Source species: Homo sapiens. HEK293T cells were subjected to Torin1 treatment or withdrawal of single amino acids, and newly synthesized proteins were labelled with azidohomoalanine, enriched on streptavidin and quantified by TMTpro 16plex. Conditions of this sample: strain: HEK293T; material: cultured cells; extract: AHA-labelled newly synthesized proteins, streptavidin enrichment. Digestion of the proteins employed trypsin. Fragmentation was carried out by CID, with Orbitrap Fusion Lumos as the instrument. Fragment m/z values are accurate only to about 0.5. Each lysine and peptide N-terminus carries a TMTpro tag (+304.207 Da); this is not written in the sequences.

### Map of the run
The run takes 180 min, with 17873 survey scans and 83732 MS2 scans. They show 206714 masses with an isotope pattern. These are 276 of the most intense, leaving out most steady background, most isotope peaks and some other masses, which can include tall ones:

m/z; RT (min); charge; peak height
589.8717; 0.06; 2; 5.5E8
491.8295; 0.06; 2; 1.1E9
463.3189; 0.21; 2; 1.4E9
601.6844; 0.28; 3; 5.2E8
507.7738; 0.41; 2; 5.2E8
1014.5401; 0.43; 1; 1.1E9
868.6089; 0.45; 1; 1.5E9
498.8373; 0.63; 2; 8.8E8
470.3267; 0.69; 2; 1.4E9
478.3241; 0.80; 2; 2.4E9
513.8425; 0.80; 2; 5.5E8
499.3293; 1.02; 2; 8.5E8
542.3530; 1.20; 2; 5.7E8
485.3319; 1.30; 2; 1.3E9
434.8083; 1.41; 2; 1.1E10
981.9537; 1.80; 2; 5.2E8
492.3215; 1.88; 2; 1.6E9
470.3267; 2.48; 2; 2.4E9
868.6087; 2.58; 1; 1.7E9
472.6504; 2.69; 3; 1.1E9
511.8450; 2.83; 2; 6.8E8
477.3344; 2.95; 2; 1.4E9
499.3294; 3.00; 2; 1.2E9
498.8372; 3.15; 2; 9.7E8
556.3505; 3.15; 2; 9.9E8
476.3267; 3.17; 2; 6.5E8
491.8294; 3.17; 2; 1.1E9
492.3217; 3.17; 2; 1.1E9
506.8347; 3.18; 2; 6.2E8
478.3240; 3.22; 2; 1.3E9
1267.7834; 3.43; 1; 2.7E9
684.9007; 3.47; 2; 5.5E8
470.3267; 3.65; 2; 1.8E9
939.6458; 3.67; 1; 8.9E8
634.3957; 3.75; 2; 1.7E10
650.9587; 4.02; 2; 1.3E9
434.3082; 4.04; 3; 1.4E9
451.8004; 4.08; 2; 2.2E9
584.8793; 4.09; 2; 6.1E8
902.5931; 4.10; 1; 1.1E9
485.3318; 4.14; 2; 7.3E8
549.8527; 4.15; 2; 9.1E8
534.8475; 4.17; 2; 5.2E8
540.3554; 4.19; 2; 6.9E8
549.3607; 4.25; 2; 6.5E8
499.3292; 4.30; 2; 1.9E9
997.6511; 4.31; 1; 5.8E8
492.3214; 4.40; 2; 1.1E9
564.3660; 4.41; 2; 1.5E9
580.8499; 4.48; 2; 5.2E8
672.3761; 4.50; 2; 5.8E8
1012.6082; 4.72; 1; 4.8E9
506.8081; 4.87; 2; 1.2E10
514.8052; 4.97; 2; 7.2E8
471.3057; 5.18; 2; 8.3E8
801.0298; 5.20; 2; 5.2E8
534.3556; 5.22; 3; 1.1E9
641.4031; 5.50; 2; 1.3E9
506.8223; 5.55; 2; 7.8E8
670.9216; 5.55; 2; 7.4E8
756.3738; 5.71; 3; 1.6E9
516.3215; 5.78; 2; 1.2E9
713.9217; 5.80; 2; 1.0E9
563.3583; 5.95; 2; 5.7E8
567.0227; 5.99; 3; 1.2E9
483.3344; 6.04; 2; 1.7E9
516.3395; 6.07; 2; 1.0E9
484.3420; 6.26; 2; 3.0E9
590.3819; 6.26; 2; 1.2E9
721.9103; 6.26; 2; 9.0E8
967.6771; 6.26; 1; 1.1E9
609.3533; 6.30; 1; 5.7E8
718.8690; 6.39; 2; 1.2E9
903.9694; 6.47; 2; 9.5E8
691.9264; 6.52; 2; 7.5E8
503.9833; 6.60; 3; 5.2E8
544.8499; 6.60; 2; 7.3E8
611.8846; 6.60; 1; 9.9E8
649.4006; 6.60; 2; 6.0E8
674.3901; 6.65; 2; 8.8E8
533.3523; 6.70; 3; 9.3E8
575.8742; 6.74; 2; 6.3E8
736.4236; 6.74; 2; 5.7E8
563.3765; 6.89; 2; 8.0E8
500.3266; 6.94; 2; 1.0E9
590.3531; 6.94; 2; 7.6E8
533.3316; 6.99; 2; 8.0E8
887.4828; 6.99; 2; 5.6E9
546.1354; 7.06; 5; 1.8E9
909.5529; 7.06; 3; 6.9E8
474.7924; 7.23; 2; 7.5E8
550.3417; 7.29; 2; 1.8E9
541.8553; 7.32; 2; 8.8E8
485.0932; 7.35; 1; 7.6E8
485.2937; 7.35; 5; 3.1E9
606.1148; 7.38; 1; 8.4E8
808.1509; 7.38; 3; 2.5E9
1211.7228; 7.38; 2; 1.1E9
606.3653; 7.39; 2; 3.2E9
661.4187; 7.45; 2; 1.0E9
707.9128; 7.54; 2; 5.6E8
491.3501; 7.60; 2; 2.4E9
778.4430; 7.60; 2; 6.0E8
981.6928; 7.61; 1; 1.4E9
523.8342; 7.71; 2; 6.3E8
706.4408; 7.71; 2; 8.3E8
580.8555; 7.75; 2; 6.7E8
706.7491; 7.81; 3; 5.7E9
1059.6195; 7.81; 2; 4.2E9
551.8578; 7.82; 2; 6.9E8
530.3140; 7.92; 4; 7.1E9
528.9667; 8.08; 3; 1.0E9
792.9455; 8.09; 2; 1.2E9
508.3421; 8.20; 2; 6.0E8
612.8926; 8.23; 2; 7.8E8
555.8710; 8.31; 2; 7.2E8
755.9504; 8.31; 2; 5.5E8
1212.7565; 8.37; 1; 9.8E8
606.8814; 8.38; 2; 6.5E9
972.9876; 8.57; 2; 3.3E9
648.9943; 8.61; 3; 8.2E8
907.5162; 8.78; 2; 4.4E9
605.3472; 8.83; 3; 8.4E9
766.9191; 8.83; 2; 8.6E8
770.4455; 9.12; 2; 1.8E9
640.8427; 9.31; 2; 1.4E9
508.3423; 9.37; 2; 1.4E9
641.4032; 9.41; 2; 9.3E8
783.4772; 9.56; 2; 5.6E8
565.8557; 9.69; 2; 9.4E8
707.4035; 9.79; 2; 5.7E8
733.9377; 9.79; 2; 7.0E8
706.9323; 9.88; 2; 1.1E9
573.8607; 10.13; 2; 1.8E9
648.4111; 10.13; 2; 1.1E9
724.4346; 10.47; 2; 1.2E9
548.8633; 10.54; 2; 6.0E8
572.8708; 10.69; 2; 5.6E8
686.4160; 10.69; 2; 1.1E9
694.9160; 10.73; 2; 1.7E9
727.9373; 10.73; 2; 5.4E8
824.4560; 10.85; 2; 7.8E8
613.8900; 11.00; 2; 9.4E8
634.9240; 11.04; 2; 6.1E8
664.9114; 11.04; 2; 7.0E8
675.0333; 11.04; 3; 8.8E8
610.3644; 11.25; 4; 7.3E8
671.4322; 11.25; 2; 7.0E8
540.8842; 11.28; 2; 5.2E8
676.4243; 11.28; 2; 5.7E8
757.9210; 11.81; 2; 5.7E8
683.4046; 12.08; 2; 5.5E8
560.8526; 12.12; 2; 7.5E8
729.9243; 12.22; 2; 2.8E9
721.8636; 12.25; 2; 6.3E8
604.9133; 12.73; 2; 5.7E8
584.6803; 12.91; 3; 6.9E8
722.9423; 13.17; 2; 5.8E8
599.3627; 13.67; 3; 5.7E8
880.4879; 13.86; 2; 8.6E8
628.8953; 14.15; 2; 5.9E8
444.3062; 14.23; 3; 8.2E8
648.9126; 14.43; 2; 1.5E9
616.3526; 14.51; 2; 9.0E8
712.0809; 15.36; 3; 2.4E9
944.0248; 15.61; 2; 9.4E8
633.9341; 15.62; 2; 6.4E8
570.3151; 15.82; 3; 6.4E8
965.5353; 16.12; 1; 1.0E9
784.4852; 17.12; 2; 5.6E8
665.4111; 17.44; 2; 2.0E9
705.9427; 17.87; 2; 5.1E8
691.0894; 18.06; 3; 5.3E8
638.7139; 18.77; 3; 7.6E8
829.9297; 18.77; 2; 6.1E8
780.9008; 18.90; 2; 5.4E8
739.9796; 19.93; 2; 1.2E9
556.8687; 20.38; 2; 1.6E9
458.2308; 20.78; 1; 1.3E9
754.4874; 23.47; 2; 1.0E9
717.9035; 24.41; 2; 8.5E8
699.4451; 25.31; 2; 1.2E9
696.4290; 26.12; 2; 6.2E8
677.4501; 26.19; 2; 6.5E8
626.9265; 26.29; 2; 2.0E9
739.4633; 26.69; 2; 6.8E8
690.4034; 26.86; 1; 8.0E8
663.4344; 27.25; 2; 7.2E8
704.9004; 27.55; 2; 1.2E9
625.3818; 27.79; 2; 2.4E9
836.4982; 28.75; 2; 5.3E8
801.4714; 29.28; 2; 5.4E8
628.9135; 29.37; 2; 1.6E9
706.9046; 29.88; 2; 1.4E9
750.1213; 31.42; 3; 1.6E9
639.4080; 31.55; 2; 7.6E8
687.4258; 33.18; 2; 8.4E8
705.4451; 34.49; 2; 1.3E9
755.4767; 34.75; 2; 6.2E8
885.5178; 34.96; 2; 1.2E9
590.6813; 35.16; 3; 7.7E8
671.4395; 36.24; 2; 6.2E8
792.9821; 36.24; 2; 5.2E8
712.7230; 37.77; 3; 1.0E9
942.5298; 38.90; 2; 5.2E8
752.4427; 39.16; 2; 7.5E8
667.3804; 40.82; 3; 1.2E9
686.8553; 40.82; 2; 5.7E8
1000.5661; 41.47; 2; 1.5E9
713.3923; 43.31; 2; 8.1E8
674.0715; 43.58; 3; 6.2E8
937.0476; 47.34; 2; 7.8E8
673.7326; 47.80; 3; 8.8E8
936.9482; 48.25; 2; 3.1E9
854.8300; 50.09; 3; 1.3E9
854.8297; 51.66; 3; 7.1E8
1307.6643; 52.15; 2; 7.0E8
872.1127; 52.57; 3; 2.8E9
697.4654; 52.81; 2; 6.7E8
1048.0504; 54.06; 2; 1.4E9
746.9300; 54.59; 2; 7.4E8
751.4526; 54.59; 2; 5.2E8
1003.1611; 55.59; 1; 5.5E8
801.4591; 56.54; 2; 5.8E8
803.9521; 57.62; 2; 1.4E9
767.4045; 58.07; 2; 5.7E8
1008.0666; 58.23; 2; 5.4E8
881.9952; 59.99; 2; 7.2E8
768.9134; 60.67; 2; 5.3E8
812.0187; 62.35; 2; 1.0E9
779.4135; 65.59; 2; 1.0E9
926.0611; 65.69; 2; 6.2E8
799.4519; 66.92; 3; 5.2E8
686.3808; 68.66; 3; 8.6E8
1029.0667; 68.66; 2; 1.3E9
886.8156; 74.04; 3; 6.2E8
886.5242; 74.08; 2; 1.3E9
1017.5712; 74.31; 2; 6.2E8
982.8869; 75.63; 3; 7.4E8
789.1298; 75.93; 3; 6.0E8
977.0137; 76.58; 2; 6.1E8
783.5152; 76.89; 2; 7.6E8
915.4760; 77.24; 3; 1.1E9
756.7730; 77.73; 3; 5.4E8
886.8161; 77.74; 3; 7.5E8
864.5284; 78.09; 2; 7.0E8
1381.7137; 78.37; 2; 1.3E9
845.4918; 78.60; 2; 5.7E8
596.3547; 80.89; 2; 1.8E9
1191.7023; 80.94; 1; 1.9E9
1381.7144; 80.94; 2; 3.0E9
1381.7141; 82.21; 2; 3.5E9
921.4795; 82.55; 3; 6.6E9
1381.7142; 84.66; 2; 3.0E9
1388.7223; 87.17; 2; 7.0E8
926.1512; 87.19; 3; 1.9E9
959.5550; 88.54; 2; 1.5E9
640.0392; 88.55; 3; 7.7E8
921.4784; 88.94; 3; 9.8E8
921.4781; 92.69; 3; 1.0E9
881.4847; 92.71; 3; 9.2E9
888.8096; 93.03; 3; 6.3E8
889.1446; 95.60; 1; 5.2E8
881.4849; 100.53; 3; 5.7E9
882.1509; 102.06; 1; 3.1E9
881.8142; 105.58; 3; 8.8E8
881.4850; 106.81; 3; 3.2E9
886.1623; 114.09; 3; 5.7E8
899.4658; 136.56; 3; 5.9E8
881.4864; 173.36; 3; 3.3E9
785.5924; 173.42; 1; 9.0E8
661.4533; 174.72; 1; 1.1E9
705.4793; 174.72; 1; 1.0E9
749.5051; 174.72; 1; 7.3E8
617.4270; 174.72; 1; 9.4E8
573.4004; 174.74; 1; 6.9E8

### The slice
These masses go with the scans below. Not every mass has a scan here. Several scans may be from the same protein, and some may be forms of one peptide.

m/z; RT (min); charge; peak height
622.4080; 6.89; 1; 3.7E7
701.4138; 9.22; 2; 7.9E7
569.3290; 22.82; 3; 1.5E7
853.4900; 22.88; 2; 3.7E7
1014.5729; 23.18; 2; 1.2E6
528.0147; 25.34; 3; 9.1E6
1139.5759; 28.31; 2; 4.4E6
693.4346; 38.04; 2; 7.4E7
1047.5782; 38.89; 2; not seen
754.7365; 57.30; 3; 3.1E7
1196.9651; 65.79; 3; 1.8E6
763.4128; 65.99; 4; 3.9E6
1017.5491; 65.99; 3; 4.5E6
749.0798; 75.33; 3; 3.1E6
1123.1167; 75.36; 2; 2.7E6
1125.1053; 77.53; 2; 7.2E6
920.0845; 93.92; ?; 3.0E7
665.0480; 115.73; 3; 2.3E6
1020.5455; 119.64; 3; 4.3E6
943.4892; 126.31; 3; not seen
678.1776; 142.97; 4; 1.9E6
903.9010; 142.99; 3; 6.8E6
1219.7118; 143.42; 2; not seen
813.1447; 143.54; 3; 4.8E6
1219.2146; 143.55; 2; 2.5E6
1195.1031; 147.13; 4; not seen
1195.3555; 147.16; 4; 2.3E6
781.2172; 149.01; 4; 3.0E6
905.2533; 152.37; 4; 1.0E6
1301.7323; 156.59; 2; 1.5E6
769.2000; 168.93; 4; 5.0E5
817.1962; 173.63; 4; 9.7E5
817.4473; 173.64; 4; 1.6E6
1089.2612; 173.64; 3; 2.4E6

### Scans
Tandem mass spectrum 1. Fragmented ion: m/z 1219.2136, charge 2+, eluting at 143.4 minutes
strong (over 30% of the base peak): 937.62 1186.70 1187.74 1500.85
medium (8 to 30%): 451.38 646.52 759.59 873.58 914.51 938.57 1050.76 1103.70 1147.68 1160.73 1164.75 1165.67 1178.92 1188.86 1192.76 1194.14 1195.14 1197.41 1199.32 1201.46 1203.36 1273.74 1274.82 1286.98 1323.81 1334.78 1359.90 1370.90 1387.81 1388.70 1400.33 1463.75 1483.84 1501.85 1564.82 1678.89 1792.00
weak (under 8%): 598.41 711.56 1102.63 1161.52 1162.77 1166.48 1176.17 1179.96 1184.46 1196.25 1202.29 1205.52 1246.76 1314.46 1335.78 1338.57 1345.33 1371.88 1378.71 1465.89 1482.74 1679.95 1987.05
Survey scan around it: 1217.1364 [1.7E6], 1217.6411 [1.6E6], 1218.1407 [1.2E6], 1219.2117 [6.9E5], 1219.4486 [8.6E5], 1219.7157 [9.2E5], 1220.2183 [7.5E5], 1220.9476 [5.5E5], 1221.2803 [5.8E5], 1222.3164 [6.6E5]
Annotated peaks:
- 451.38: y1
- 598.41: y2
- 711.56: y3
- 937.62: y5
- 1050.76: y6
- 1164.75: y7
- 1334.78: y9
- 1463.75: y10
- 1564.82: y11
- 1678.89: y12
- 1792.00: y13
- 646.52: b3
- 759.59: b4
- 873.58: b5
- 1103.70: b7
- 1160.73: b8
- 1273.74: b9
- 1387.81: b10
- 1500.85: b11
- 1987.05: b15
- 1147.68: y7-NH3
- 1482.74: b11-H2O
- 1483.84: b11-NH3
- 938.57: y5 isotope
- 1165.67: y7 isotope
- 1274.82: b9 isotope
- 1335.78: y9 isotope
- 1388.70: b10 isotope
- 1501.85: b11 isotope
- 1679.95: y12 isotope
Candidate sequences: {"ELVLNTEGINLPELFK": 0.99}

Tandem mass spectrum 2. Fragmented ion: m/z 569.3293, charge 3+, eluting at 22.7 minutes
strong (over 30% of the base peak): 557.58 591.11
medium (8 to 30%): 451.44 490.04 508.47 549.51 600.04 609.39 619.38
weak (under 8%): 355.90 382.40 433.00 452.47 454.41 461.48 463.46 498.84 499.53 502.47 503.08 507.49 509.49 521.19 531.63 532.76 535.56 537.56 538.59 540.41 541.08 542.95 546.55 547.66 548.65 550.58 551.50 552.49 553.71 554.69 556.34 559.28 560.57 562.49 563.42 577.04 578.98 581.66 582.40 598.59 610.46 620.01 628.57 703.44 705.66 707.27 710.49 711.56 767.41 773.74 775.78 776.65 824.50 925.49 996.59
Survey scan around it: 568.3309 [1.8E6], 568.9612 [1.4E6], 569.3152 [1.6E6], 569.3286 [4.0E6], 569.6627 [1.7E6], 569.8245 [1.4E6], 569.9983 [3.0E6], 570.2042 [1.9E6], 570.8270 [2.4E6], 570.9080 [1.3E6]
Annotated peaks:
- 451.44: y1
- 508.47: y2
- 609.39: y3
- 710.49: y4
- 463.46: b5++
- 498.84: b6++
- 549.51: b7++
- 600.04: b8++
- 628.57: b9++
- 454.41: b5-H2O++
- 490.04: b6-H2O++
- 540.41: b7-H2O++
- 591.11: b8-H2O++
- 619.38: b9-H2O++
- 452.47: y1 isotope
- 509.49: y2 isotope
- 610.46: y3 isotope
- 711.56: y4 isotope
Candidate sequences: {"IYWGTATTGK": 0.90}

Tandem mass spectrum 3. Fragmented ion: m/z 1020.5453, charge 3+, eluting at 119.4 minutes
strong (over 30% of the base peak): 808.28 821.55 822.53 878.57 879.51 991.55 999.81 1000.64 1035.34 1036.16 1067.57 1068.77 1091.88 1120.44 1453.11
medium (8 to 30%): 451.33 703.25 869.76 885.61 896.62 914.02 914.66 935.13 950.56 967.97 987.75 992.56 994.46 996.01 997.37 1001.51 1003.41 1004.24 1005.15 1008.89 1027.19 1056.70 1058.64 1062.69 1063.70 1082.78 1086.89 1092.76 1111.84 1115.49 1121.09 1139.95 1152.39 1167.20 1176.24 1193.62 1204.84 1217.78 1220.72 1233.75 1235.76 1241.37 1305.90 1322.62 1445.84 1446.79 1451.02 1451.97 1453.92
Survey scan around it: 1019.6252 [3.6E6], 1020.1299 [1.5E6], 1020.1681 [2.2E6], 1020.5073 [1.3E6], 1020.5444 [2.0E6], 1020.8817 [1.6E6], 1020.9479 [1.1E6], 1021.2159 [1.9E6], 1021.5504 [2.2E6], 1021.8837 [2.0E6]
Annotated peaks:
- 451.33: y1
- 821.55: y5
- 878.57: y6
- 991.55: y7
- 1062.69: y8
- 869.76: y14++
- 997.37: y17++
- 1067.57: b7
- 1322.62: b10
- 885.61: b14++
- 999.81: b16++
- 1035.34: b17++
- 1091.88: b18++
- 1120.44: b19++
- 1082.78: y19++ or b18-H2O++
- 822.53: y5 isotope
- 879.51: y6 isotope
- 992.56: y7 isotope
Candidate sequences: {"YLDSLGNPSANGLYDLALGPADSK": 0.90}

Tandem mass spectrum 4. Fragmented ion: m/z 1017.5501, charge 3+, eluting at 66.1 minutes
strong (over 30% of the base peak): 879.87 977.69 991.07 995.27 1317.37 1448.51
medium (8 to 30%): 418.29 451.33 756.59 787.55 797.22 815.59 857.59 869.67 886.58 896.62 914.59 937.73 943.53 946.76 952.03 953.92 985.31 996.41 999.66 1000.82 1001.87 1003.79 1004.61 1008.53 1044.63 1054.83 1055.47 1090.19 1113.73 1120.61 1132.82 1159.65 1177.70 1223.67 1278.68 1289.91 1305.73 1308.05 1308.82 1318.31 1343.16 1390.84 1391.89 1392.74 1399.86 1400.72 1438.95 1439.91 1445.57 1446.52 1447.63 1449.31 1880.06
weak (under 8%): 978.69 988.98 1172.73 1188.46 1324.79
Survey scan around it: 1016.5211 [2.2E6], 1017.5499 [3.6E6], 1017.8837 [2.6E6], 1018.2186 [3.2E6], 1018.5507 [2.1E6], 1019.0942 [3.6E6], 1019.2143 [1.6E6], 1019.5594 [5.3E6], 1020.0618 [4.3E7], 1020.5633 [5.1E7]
Annotated peaks:
- 787.55: y7
- 797.22: y11++
- 1054.83: y16++
- 1090.19: y17++
- 1317.37: y21++
- 418.29: b1
- 943.53: b6
- 1044.63: b7
- 1132.82: b15++
- 1324.79: b19++
- 1438.95: b21++
- 995.27: y15-H2O++
- 1223.67: b17-H2O++
- 1113.73: a8
Candidate sequences: {"LPEEVATPTTDEEKDSLIAIDR": 0.90}

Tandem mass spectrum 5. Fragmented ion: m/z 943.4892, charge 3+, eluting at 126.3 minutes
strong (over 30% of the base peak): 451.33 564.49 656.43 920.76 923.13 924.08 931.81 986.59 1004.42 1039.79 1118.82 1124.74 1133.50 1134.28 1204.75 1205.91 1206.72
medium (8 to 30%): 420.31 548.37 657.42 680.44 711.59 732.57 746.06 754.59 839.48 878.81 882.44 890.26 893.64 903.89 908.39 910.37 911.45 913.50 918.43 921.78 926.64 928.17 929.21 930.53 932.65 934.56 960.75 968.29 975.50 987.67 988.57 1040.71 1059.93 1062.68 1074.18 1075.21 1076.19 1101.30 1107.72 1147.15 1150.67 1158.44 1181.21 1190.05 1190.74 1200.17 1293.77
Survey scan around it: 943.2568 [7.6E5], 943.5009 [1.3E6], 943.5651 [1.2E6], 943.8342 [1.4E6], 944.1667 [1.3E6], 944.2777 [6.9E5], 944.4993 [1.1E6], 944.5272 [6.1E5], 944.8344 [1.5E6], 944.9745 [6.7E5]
Annotated peaks:
- 451.33: y1
- 564.49: y2
- 711.59: y3
- 839.48: y4
- 420.31: y4++
- 986.59: y5
- 1118.82: y16++
- 680.44: b4
- 878.81: b13++
- 1059.93: b16++
- 1133.50: b17++
- 754.59: b11-H2O++
- 987.67: y5 isotope
Candidate sequences: {"SNSSPLQQMTFETSFQFLK": 0.90}

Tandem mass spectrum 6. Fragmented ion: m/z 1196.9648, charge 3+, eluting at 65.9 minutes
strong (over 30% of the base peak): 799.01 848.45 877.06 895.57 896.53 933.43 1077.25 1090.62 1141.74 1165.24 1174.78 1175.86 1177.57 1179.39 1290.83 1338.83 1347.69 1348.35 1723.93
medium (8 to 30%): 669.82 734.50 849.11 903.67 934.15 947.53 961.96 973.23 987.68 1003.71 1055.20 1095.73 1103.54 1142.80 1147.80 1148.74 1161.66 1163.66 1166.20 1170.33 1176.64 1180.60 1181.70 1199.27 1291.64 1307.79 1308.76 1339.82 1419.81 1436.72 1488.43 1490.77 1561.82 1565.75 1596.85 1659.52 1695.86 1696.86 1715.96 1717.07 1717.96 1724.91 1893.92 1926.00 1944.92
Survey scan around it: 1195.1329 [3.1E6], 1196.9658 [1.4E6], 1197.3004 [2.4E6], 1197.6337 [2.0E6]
Annotated peaks:
- 895.57: y8
- 1307.79: y12
- 1436.72: y13
- 1565.75: y14
- 1723.93: y16
- 1893.92: y18
- 947.53: y18++
- 1338.83: b6
- 669.82: b6++
- 734.50: b7++
- 1596.85: b8
- 799.01: b8++
- 1695.86: b9
- 848.45: b9++
- 877.06: b10++
- 933.43: b11++
- 961.96: b12++
- 1077.25: b14++
- 1141.74: b15++
- 1199.27: b16++
- 1347.69: b19++
- 1488.43: b22++
- 1659.52: b25++
- 1419.81: y13-NH3
- 1003.71: b13-H2O++
- 1095.73: y10 or b4
- 1174.78: y11-H2O or y22-H2O++
- 896.53: y8 isotope
- 1308.76: y12 isotope
- 1339.82: b6 isotope
- 1696.86: b9 isotope
- 1724.91: y16 isotope
Candidate sequences: {"KTQEQDEEVGLGTEEDPSLPALLTQPR": 0.99}

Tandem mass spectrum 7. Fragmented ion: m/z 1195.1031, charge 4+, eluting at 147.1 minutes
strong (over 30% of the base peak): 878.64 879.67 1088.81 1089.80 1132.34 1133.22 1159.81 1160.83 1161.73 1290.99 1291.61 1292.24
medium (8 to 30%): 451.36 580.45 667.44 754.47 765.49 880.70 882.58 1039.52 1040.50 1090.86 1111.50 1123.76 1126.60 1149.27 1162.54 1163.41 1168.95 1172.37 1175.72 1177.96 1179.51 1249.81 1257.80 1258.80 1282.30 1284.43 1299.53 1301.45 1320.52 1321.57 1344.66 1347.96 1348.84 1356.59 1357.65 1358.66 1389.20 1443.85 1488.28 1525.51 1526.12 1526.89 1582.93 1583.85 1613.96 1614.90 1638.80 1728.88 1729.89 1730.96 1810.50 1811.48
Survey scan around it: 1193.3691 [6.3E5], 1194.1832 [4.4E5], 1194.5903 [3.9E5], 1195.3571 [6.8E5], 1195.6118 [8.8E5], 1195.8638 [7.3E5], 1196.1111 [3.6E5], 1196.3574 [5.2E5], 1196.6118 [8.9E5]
Annotated peaks:
- 451.36: y1
- 580.45: y2
- 667.44: y3
- 754.47: y4
- 882.58: y6
- 1126.60: y8
- 1257.80: y9
- 1132.34: y19++
- 1160.83: y20++
- 1290.99: y22++
- 1347.96: y23++
- 1525.51: y26++
- 1582.93: y27++
- 765.49: b4
- 878.64: b5
- 1088.81: b7
- 1159.81: b8
- 1613.96: b12
- 879.67: b5 isotope
- 1089.80: b7 isotope
- 1614.90: b12 isotope
Candidate sequences: {"ALLYLPIAPEVEDPEENPYGPPPDAVQTSLMDEGASSEK": 0.90}

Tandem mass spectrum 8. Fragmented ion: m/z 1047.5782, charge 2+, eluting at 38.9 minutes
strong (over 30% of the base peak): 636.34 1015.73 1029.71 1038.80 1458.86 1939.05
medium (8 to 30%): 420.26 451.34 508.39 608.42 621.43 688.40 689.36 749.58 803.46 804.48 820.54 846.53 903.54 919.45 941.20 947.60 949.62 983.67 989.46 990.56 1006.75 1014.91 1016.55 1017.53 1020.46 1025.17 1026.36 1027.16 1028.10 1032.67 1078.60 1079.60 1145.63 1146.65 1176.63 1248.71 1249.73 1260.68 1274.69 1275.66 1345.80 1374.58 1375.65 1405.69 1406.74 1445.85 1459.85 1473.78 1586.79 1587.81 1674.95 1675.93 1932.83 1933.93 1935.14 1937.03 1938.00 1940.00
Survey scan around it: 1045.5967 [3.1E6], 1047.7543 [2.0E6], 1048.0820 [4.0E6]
Annotated peaks:
- 451.34: y1
- 508.39: y2
- 621.43: y3
- 749.58: y4
- 820.54: y5
- 949.62: y6
- 1078.60: y7
- 1248.71: y9
- 1458.86: y11
- 1674.95: y13
- 420.26: b1
- 636.34: b3
- 846.53: b5
- 903.54: b6
- 1145.63: b8
- 1274.69: b9
- 1345.80: b10
- 1473.78: b11
- 1586.79: b12
- 803.46: y5-NH3
- 608.42: a3
- 1038.80: precursor-H2O++
- 1079.60: y7 isotope
- 1146.65: b8 isotope
- 1249.73: y9 isotope
- 1275.66: b9 isotope
- 1459.85: y11 isotope
- 1587.81: b12 isotope
- 1675.93: y13 isotope
Candidate sequences: {"DSEPLGIEEAQIGK": 0.99}

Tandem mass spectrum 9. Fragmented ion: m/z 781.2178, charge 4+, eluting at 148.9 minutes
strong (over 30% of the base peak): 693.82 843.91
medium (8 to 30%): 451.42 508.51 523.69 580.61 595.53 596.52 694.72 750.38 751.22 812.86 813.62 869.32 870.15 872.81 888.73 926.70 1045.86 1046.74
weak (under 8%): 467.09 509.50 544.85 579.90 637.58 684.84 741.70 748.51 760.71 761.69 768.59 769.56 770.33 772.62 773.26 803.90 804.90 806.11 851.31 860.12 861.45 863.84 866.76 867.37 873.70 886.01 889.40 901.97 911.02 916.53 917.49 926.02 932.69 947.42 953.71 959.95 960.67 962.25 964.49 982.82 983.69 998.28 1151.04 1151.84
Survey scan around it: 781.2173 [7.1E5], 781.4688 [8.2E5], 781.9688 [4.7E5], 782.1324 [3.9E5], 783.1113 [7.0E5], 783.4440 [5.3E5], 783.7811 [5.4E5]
Annotated peaks:
- 451.42: y1
- 508.51: y2
- 595.53: y3
- 812.86: y12++
- 869.32: y13++
- 982.82: y15++
- 932.69: b6
- 523.69: b7++
- 750.38: b11++
- 1045.86: b7 or b16++
- 509.50: y2 isotope
- 596.52: y3 isotope
Candidate sequences: {"QVVSTLLINIIPEDHIPLNLSGK": 0.99}

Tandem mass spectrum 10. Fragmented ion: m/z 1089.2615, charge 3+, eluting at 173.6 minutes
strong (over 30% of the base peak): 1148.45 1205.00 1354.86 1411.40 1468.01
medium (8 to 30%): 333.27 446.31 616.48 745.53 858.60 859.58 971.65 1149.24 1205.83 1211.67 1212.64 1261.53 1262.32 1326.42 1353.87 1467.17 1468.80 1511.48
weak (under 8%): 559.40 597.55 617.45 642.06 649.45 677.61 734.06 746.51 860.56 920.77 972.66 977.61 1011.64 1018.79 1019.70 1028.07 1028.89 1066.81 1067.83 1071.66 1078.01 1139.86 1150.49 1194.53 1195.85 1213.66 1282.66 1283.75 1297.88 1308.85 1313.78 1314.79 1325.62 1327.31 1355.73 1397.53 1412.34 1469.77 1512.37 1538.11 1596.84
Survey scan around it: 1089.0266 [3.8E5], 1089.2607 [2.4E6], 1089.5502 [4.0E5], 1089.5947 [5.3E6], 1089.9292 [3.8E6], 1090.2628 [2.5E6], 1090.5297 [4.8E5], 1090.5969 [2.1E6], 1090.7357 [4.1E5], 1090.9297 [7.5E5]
Annotated peaks:
- 333.27: y3
- 446.31: y4
- 559.40: y5
- 616.48: y6
- 745.53: y7
- 858.60: y8
- 971.65: y9
- 1313.78: y12
- 649.45: b4
- 1011.64: b7
- 1211.67: b9
- 1282.66: b10
- 1353.87: b11
- 920.77: b15++
- 1148.45: b19++
- 1205.00: b20++
- 1261.53: b21++
- 1467.17: b25++
- 1066.81: y10-H2O
- 1018.79: b17-H2O++
- 617.45: y6 isotope
- 746.51: y7 isotope
- 859.58: y8 isotope
- 972.66: y9 isotope
- 1212.64: b9 isotope
- 1283.75: b10 isotope
- 1314.79: y12 isotope
Candidate sequences: {"MAAAFNTTVAALEDELTQLILEGLISAR": 0.99}

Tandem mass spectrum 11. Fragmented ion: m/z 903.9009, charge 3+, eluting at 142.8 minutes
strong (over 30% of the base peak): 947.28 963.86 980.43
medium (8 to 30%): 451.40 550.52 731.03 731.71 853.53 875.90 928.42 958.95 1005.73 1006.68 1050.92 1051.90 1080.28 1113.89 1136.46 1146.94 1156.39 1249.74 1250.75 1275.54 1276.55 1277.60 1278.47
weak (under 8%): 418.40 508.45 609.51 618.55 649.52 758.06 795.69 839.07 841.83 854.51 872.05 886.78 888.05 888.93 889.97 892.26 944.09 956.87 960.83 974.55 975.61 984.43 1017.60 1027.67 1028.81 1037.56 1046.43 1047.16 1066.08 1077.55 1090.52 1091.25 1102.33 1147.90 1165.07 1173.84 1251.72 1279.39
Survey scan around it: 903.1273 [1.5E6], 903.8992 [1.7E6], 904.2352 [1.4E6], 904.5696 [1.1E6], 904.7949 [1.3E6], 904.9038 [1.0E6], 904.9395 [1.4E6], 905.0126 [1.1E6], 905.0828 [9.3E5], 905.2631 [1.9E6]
Annotated peaks:
- 451.40: y1
- 508.45: y2
- 609.51: y3
- 795.69: y4
- 1005.73: y6
- 1249.74: y8
- 841.83: y9++
- 1090.52: y14++
- 1146.94: y15++
- 418.40: b1
- 618.55: b3
- 1028.81: b7
- 731.03: b8++
- 853.53: b10++
- 1006.68: y6 isotope
Candidate sequences: {"LLSPSILKPFPLWTGK": 0.99}

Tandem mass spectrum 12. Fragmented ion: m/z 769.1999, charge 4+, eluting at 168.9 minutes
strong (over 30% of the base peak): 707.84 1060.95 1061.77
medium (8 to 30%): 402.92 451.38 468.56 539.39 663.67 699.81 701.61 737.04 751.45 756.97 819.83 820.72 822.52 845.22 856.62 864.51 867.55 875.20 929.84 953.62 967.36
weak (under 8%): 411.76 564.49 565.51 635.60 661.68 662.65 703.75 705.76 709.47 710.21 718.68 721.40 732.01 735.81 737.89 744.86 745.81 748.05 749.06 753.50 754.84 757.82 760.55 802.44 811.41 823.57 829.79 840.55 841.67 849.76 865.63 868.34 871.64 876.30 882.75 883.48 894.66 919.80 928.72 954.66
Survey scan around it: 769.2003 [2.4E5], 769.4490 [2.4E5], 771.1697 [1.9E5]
Annotated peaks:
- 701.61: y5
- 864.51: y6
- 819.83: y10++
- 919.80: y12++
- 1060.95: y15++
- 707.84: y15+++
- 539.39: b2
- 840.55: b5
- 953.62: b6
- 822.52: b5-H2O
- 823.57: b5-H2O isotope
- 865.63: y6 isotope
- 954.66: b6 isotope
Candidate sequences: {"SFLSTLPGQSLIDKLYNIWIR selected as M+1": 0.95}

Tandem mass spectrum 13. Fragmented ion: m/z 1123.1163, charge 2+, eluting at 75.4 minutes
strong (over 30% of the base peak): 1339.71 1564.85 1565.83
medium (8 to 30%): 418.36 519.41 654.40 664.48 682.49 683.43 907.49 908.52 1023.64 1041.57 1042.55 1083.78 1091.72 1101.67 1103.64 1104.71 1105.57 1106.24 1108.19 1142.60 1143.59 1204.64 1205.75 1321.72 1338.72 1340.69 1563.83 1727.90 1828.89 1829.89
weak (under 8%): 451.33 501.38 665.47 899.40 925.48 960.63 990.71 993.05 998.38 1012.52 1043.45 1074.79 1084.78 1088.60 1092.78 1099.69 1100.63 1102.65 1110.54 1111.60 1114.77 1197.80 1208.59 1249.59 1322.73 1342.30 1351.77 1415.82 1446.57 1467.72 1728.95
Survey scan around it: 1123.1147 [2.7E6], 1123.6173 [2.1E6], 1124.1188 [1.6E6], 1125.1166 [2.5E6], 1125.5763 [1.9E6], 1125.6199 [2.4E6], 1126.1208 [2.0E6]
Annotated peaks:
- 1041.57: y8
- 1142.60: y9
- 1338.72: y11
- 1563.83: y13
- 418.36: b1
- 519.41: b2
- 682.49: b3
- 907.49: b5
- 1103.64: b7
- 1204.64: b8
- 1828.89: b13
- 1023.64: y8-H2O
- 1321.72: y11-NH3
- 501.38: b2-H2O
- 664.48: b3-H2O
- 654.40: a3
- 665.47: b3-H2O isotope
- 683.43: b3 isotope
- 908.52: b5 isotope
- 1104.71: b7 isotope
- 1322.73: y11-NH3 isotope
- 1829.89: b13 isotope
Candidate sequences: {"LTYPQPVTPWNVQELR": 0.90}

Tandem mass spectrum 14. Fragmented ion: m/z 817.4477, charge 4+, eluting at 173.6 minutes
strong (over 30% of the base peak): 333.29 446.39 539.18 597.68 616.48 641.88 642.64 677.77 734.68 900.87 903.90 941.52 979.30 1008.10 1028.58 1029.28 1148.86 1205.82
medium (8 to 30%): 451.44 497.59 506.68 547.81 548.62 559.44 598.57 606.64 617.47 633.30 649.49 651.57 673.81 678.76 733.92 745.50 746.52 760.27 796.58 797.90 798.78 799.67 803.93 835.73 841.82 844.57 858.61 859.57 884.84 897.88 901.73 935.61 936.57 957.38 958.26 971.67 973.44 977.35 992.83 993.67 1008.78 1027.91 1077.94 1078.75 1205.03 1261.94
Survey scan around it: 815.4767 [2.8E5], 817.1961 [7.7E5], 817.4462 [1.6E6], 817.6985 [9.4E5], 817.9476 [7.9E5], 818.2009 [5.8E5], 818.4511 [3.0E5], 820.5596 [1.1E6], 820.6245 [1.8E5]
Annotated peaks:
- 333.29: y3
- 446.39: y4
- 559.44: y5
- 616.48: y6
- 745.50: y7
- 858.61: y8
- 971.67: y9
- 900.87: y16++
- 957.38: y17++
- 992.83: y18++
- 1077.94: y20++
- 649.49: b4
- 796.58: b5
- 1148.86: b19++
- 1261.94: b21++
- 617.47: y6 isotope
Candidate sequences: {"MAAAFN(+0.98)TTVAALEDELTQLILEGLISAR": 0.40, "MAAAFNTTVAALEDELTQLILEGLISAR selected as M+1": 0.30, "MAAAFNTTVAALEDELTQ(+0.98)LILEGLISAR": 0.15}

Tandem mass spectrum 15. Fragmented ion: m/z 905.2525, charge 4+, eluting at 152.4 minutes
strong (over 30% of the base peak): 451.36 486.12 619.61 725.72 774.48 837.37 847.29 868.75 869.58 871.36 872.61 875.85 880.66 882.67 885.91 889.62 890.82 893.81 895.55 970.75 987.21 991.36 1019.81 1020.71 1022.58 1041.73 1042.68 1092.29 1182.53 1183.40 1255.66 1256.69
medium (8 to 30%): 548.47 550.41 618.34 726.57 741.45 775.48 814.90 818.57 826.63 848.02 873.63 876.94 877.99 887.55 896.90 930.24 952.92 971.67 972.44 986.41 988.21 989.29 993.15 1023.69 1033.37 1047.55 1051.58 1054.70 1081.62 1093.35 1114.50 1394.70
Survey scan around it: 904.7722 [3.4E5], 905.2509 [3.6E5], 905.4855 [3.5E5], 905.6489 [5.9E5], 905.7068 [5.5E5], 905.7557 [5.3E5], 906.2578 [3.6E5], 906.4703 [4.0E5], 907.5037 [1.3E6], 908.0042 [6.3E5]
Annotated peaks:
- 451.36: y1
- 550.41: y2
- 970.75: y6
- 486.12: y6++
- 1019.81: y16++
- 548.47: b3
- 774.48: b5
- 871.36: b6
- 1041.73: y7 or b17++
- 1182.53: y19++ or b20++
- 1255.66: b10 or y9
- 775.48: b5 isotope
- 971.67: y6 isotope
Candidate sequences: {"DGAPEPGLTLPDLPEQFSPPDVAPPLLVK": 0.90}

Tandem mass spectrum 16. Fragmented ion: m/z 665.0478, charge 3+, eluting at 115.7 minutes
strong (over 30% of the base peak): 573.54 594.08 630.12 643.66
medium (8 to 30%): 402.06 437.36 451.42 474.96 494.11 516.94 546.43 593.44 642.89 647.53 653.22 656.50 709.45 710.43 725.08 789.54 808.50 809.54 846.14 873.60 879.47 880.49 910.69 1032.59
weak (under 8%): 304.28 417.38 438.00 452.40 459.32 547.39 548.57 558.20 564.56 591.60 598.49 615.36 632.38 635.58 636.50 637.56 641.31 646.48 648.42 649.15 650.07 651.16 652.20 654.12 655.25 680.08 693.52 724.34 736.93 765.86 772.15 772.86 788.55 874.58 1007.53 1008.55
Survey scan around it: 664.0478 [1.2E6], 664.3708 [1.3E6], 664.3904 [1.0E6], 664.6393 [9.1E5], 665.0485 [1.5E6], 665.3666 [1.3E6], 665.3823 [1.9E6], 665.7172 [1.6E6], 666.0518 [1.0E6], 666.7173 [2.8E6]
Annotated peaks:
- 304.28: y2
- 417.38: y3
- 546.43: y4
- 709.45: y5
- 808.50: y6
- 879.47: y7
- 1007.53: y8
- 646.48: b3
- 402.06: b5++
- 873.60: b6
- 437.36: b6++
- 494.11: b7++
- 593.44: b9++
- 642.89: b10++
- 710.43: y5 isotope
- 874.58: b6 isotope
Candidate sequences: {"VLEVGALQAVYELER": 0.90}

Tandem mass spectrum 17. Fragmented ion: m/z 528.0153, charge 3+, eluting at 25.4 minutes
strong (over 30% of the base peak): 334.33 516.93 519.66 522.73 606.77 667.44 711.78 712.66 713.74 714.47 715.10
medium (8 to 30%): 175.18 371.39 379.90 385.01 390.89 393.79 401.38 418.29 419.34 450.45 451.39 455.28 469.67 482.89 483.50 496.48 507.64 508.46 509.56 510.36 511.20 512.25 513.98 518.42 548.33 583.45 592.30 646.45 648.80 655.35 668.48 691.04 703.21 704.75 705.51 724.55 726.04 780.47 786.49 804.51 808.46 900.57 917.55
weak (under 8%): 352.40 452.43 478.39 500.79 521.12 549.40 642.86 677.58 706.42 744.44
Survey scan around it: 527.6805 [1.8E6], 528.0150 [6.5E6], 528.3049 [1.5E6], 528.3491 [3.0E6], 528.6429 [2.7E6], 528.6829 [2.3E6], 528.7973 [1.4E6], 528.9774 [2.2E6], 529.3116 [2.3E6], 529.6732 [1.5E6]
Annotated peaks:
- 175.18: y1
- 371.39: y3
- 509.56: y6++
- 418.29: b1
- 606.77: b5++
- 704.75: b7++
Candidate sequences: {"IFTLKPVR": 0.85}

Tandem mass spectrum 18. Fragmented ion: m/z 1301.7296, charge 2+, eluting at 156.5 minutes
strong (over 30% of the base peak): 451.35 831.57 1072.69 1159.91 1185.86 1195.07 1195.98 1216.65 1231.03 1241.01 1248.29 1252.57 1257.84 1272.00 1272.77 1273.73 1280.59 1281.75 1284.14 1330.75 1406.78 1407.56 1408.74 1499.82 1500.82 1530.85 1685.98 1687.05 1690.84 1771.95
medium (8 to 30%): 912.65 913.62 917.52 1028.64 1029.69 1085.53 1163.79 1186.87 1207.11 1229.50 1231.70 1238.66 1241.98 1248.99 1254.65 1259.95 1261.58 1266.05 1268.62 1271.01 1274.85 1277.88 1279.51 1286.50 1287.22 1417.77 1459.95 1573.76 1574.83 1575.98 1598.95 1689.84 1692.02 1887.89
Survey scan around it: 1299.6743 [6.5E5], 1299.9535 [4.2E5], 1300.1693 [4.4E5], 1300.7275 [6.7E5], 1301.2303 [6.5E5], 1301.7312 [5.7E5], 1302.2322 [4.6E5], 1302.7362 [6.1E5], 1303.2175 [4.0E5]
Annotated peaks:
- 831.57: y9
- 1072.69: y11
- 1185.86: y12
- 1499.82: y15
- 1598.95: y16
- 1685.98: y17
- 917.52: b5
- 1417.77: b10
- 1530.85: b11
- 1771.95: b13
- 1085.53: b7-H2O or y21++
- 1186.87: y12 isotope
- 1500.82: y15 isotope
- 1687.05: y17 isotope
Candidate sequences: {"QANWLSVSNIIQLGGTIIGSAR": 0.90}

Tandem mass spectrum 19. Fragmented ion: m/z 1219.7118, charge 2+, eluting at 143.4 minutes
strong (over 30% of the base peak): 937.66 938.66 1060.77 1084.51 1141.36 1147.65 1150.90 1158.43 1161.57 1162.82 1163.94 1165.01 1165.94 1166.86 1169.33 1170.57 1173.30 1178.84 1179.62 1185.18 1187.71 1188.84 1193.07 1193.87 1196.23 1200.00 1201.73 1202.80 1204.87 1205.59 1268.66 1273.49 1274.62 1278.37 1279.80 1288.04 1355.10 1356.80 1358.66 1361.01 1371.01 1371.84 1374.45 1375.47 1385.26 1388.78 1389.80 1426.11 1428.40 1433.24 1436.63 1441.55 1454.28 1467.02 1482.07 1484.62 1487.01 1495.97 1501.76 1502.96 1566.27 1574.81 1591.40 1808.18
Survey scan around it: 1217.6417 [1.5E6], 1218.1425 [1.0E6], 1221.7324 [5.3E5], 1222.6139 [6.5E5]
Annotated peaks: none made
Candidate sequences: unknown

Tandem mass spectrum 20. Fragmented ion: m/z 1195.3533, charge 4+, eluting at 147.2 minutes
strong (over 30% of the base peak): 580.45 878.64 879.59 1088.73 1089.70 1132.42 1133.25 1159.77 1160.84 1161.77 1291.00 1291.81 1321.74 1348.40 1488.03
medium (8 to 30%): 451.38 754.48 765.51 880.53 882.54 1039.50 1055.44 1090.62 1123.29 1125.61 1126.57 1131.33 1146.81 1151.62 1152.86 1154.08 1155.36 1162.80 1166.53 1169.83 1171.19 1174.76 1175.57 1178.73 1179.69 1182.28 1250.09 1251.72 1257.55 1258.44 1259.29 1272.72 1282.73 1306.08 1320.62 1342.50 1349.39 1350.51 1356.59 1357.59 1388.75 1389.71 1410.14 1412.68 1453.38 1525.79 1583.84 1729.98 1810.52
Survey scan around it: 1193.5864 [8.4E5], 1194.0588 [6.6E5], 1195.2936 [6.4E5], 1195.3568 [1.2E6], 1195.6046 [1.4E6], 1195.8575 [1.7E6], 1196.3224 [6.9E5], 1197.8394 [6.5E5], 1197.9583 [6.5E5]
Annotated peaks:
- 451.38: y1
- 580.45: y2
- 754.48: y4
- 882.54: y6
- 1126.57: y8
- 1257.55: y9
- 1132.42: y19++
- 1160.84: y20++
- 1291.00: y22++
- 765.51: b4
- 878.64: b5
- 1088.73: b7
- 1159.77: b8
- 1123.29: y19-H2O++
- 1151.62: y20-H2O++
- 1488.03: b25-H2O++
- 879.59: b5 isotope
Candidate sequences: {"ALLYLPIAPEVEDPEENPYGPPPDAVQTSLMDEGASSEK selected as M+1": 0.35, "ALLYLPIAPEVEDPEENPYGPPPDAVQ(+0.98)TSLMDEGASSEK": 0.30, "ALLYLPIAPEVEDPEEN(+0.98)PYGPPPDAVQTSLMDEGASSEK": 0.15}

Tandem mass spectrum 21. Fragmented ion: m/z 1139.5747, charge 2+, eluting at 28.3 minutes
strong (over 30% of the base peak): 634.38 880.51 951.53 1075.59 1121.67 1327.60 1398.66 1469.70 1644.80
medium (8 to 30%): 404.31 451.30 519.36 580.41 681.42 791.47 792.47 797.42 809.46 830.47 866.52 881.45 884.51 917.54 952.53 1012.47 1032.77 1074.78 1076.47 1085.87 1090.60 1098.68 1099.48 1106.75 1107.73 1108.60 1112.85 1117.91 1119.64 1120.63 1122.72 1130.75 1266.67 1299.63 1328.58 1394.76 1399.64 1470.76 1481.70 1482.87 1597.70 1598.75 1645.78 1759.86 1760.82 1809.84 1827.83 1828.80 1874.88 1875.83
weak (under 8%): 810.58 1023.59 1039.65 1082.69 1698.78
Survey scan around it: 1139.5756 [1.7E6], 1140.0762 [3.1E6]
Annotated peaks:
- 451.30: y1
- 580.41: y2
- 681.42: y3
- 809.46: y4
- 880.51: y5
- 951.53: y6
- 1266.67: y8
- 1394.76: y9
- 1481.70: y10
- 1644.80: y11
- 1759.86: y12
- 1874.88: y13
- 404.31: b1
- 519.36: b2
- 634.38: b3
- 797.42: b4
- 884.51: b5
- 1012.47: b6
- 1327.60: b8
- 1398.66: b9
- 1469.70: b10
- 1597.70: b11
- 1698.78: b12
- 1827.83: b13
- 791.47: y4-H2O
- 792.47: y4-NH3
- 1119.64: y7-H2O
- 1120.63: y7-NH3
- 866.52: b5-H2O
- 1809.84: b13-H2O
- 1299.63: a8
- 1130.75: precursor-H2O++
- 810.58: y4 isotope
- 881.45: y5 isotope
- 952.53: y6 isotope
- 1328.58: b8 isotope
- 1399.64: b9 isotope
- 1470.76: b10 isotope
- 1482.87: y10 isotope
- 1598.75: b11 isotope
- 1645.78: y11 isotope
- 1760.82: y12 isotope
- 1828.80: b13 isotope
- 1875.83: y13 isotope
Candidate sequences: {"VDDYSQEWAAQTEK": 0.99}

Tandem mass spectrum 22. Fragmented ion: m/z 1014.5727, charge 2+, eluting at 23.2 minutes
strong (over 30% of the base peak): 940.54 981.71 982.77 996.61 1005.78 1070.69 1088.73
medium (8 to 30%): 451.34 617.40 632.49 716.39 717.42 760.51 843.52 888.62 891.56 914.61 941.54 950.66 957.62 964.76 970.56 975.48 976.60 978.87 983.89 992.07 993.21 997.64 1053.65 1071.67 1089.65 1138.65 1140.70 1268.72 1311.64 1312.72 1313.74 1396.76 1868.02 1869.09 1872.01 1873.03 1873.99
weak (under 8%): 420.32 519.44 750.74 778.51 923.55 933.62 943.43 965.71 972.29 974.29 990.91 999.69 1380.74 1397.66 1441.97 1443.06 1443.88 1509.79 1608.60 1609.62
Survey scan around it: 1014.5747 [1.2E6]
Annotated peaks:
- 617.40: y5
- 843.52: y7
- 940.54: y8
- 1053.65: y9
- 1140.70: y10
- 1268.72: y11
- 1396.76: y12
- 1509.79: y13
- 519.44: b2
- 632.49: b3
- 760.51: b4
- 888.62: b5
- 975.48: b6
- 1088.73: b7
- 923.55: y8-NH3
- 957.62: b6-H2O
- 1070.69: b7-H2O
- 1005.78: precursor-H2O++
- 941.54: y8 isotope
- 976.60: b6 isotope
- 1089.65: b7 isotope
- 1397.66: y12 isotope
Candidate sequences: {"TLLQQSLPPESQQVR": 0.99}

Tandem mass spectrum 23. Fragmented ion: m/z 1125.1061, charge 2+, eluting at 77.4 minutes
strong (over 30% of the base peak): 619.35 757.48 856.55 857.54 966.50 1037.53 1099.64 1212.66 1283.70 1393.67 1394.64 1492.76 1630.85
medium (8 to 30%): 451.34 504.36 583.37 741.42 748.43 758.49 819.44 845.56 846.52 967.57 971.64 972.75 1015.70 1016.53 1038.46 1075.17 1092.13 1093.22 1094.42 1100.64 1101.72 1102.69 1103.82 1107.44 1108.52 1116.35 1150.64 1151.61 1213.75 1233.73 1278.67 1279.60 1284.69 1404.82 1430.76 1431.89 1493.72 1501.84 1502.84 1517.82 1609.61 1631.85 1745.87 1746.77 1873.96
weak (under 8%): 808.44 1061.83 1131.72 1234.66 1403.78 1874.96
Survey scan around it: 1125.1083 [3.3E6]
Annotated peaks:
- 757.48: y7
- 856.55: y8
- 971.64: y9
- 1099.64: y10
- 1212.66: y11
- 1283.70: y12
- 1430.76: y13
- 1501.84: y14
- 1630.85: y15
- 1745.87: y16
- 1873.96: y17
- 504.36: b2
- 619.35: b3
- 748.43: b4
- 819.44: b5
- 966.50: b6
- 1037.53: b7
- 1150.64: b8
- 1278.67: b9
- 1393.67: b10
- 1492.76: b11
- 1116.35: precursor-H2O++
- 758.49: y7 isotope
- 857.54: y8 isotope
- 967.57: b6 isotope
- 972.75: y9 isotope
- 1038.46: b7 isotope
- 1100.64: y10 isotope
- 1151.61: b8 isotope
- 1213.75: y11 isotope
- 1279.60: b9 isotope
- 1284.69: y12 isotope
- 1394.64: b10 isotope
- 1431.89: y13 isotope
- 1493.72: b11 isotope
- 1502.84: y14 isotope
- 1631.85: y15 isotope
- 1746.77: y16 isotope
- 1874.96: y17 isotope
Candidate sequences: {"AQDEAFALQDVPLSSVVR": 0.99}

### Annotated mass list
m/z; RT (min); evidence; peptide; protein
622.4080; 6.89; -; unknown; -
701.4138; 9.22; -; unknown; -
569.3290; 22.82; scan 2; IYWGTATTGK; -
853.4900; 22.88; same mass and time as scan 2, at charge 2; IYWGTATTGK; -
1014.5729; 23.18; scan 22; TLLQQSLPPESQQVR; GGA1
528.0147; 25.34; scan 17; IFTLKPVR; SEH1L
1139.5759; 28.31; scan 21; VDDYSQEWAAQTEK; POLR1A
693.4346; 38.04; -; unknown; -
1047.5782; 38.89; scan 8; DSEPLGIEEAQIGK; POLR1A
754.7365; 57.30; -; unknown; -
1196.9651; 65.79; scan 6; KTQEQDEEVGLGTEEDPSLPALLTQPR; POLR1A
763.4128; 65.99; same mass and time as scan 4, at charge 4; LPEEVATPTTDEEKDSLIAIDR; POLR1A
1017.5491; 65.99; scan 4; LPEEVATPTTDEEKDSLIAIDR; POLR1A
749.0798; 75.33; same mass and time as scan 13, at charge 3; LTYPQPVTPWNVQELR; POLR1A
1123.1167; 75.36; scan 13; LTYPQPVTPWNVQELR; POLR1A
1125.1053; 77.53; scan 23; AQDEAFALQDVPLSSVVR; MRPL11
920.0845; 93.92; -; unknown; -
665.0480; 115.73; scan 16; VLEVGALQAVYELER; POLR1A
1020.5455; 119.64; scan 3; YLDSLGNPSANGLYDLALGPADSK; POLR1A
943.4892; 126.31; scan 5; SNSSPLQQMTFETSFQFLK; POLR1A
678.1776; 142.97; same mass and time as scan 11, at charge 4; LLSPSILKPFPLWTGK; POLR1A
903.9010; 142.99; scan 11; LLSPSILKPFPLWTGK; POLR1A
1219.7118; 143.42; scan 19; unknown; -
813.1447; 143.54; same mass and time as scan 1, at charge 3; ELVLNTEGINLPELFK; POLR1A
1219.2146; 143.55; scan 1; ELVLNTEGINLPELFK; POLR1A
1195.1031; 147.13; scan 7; ALLYLPIAPEVEDPEENPYGPPPDAVQTSLMDEGASSEK; RBBP5
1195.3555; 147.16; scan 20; ALLYLPIAPEVEDPEENPYGPPPDAVQTSLMDEGASSEK selected as M+1 (only a guess); RBBP5, if the peptide is right
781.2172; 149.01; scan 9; QVVSTLLINIIPEDHIPLNLSGK; POLR1A
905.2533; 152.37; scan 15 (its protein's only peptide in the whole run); DGAPEPGLTLPDLPEQFSPPDVAPPLLVK; PIK3R2 (rests on one peptide)
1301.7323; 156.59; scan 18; QANWLSVSNIIQLGGTIIGSAR; PFKL
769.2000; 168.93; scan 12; SFLSTLPGQSLIDKLYNIWIR selected as M+1; POLR1A
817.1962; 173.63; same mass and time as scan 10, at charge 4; MAAAFNTTVAALEDELTQLILEGLISAR; GPS1
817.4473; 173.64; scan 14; MAAAFN(+0.98)TTVAALEDELTQLILEGLISAR (uncertain); GPS1
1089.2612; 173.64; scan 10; MAAAFNTTVAALEDELTQLILEGLISAR; GPS1

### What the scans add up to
- Scans 1, 3, 4, 5, 6, 8, 9, 11, 12, 13, 16 and 21: 12 peptides of DNA-directed RNA polymerase I subunit RPA1 (POLR1A, O95602). These scans cover residues 38-61, 126-140, 239-252, 351-393, 466-481, 670-708, 1167-1180, 1458-1484, 1575-1590 and 1664-1682 of its 1720 residues.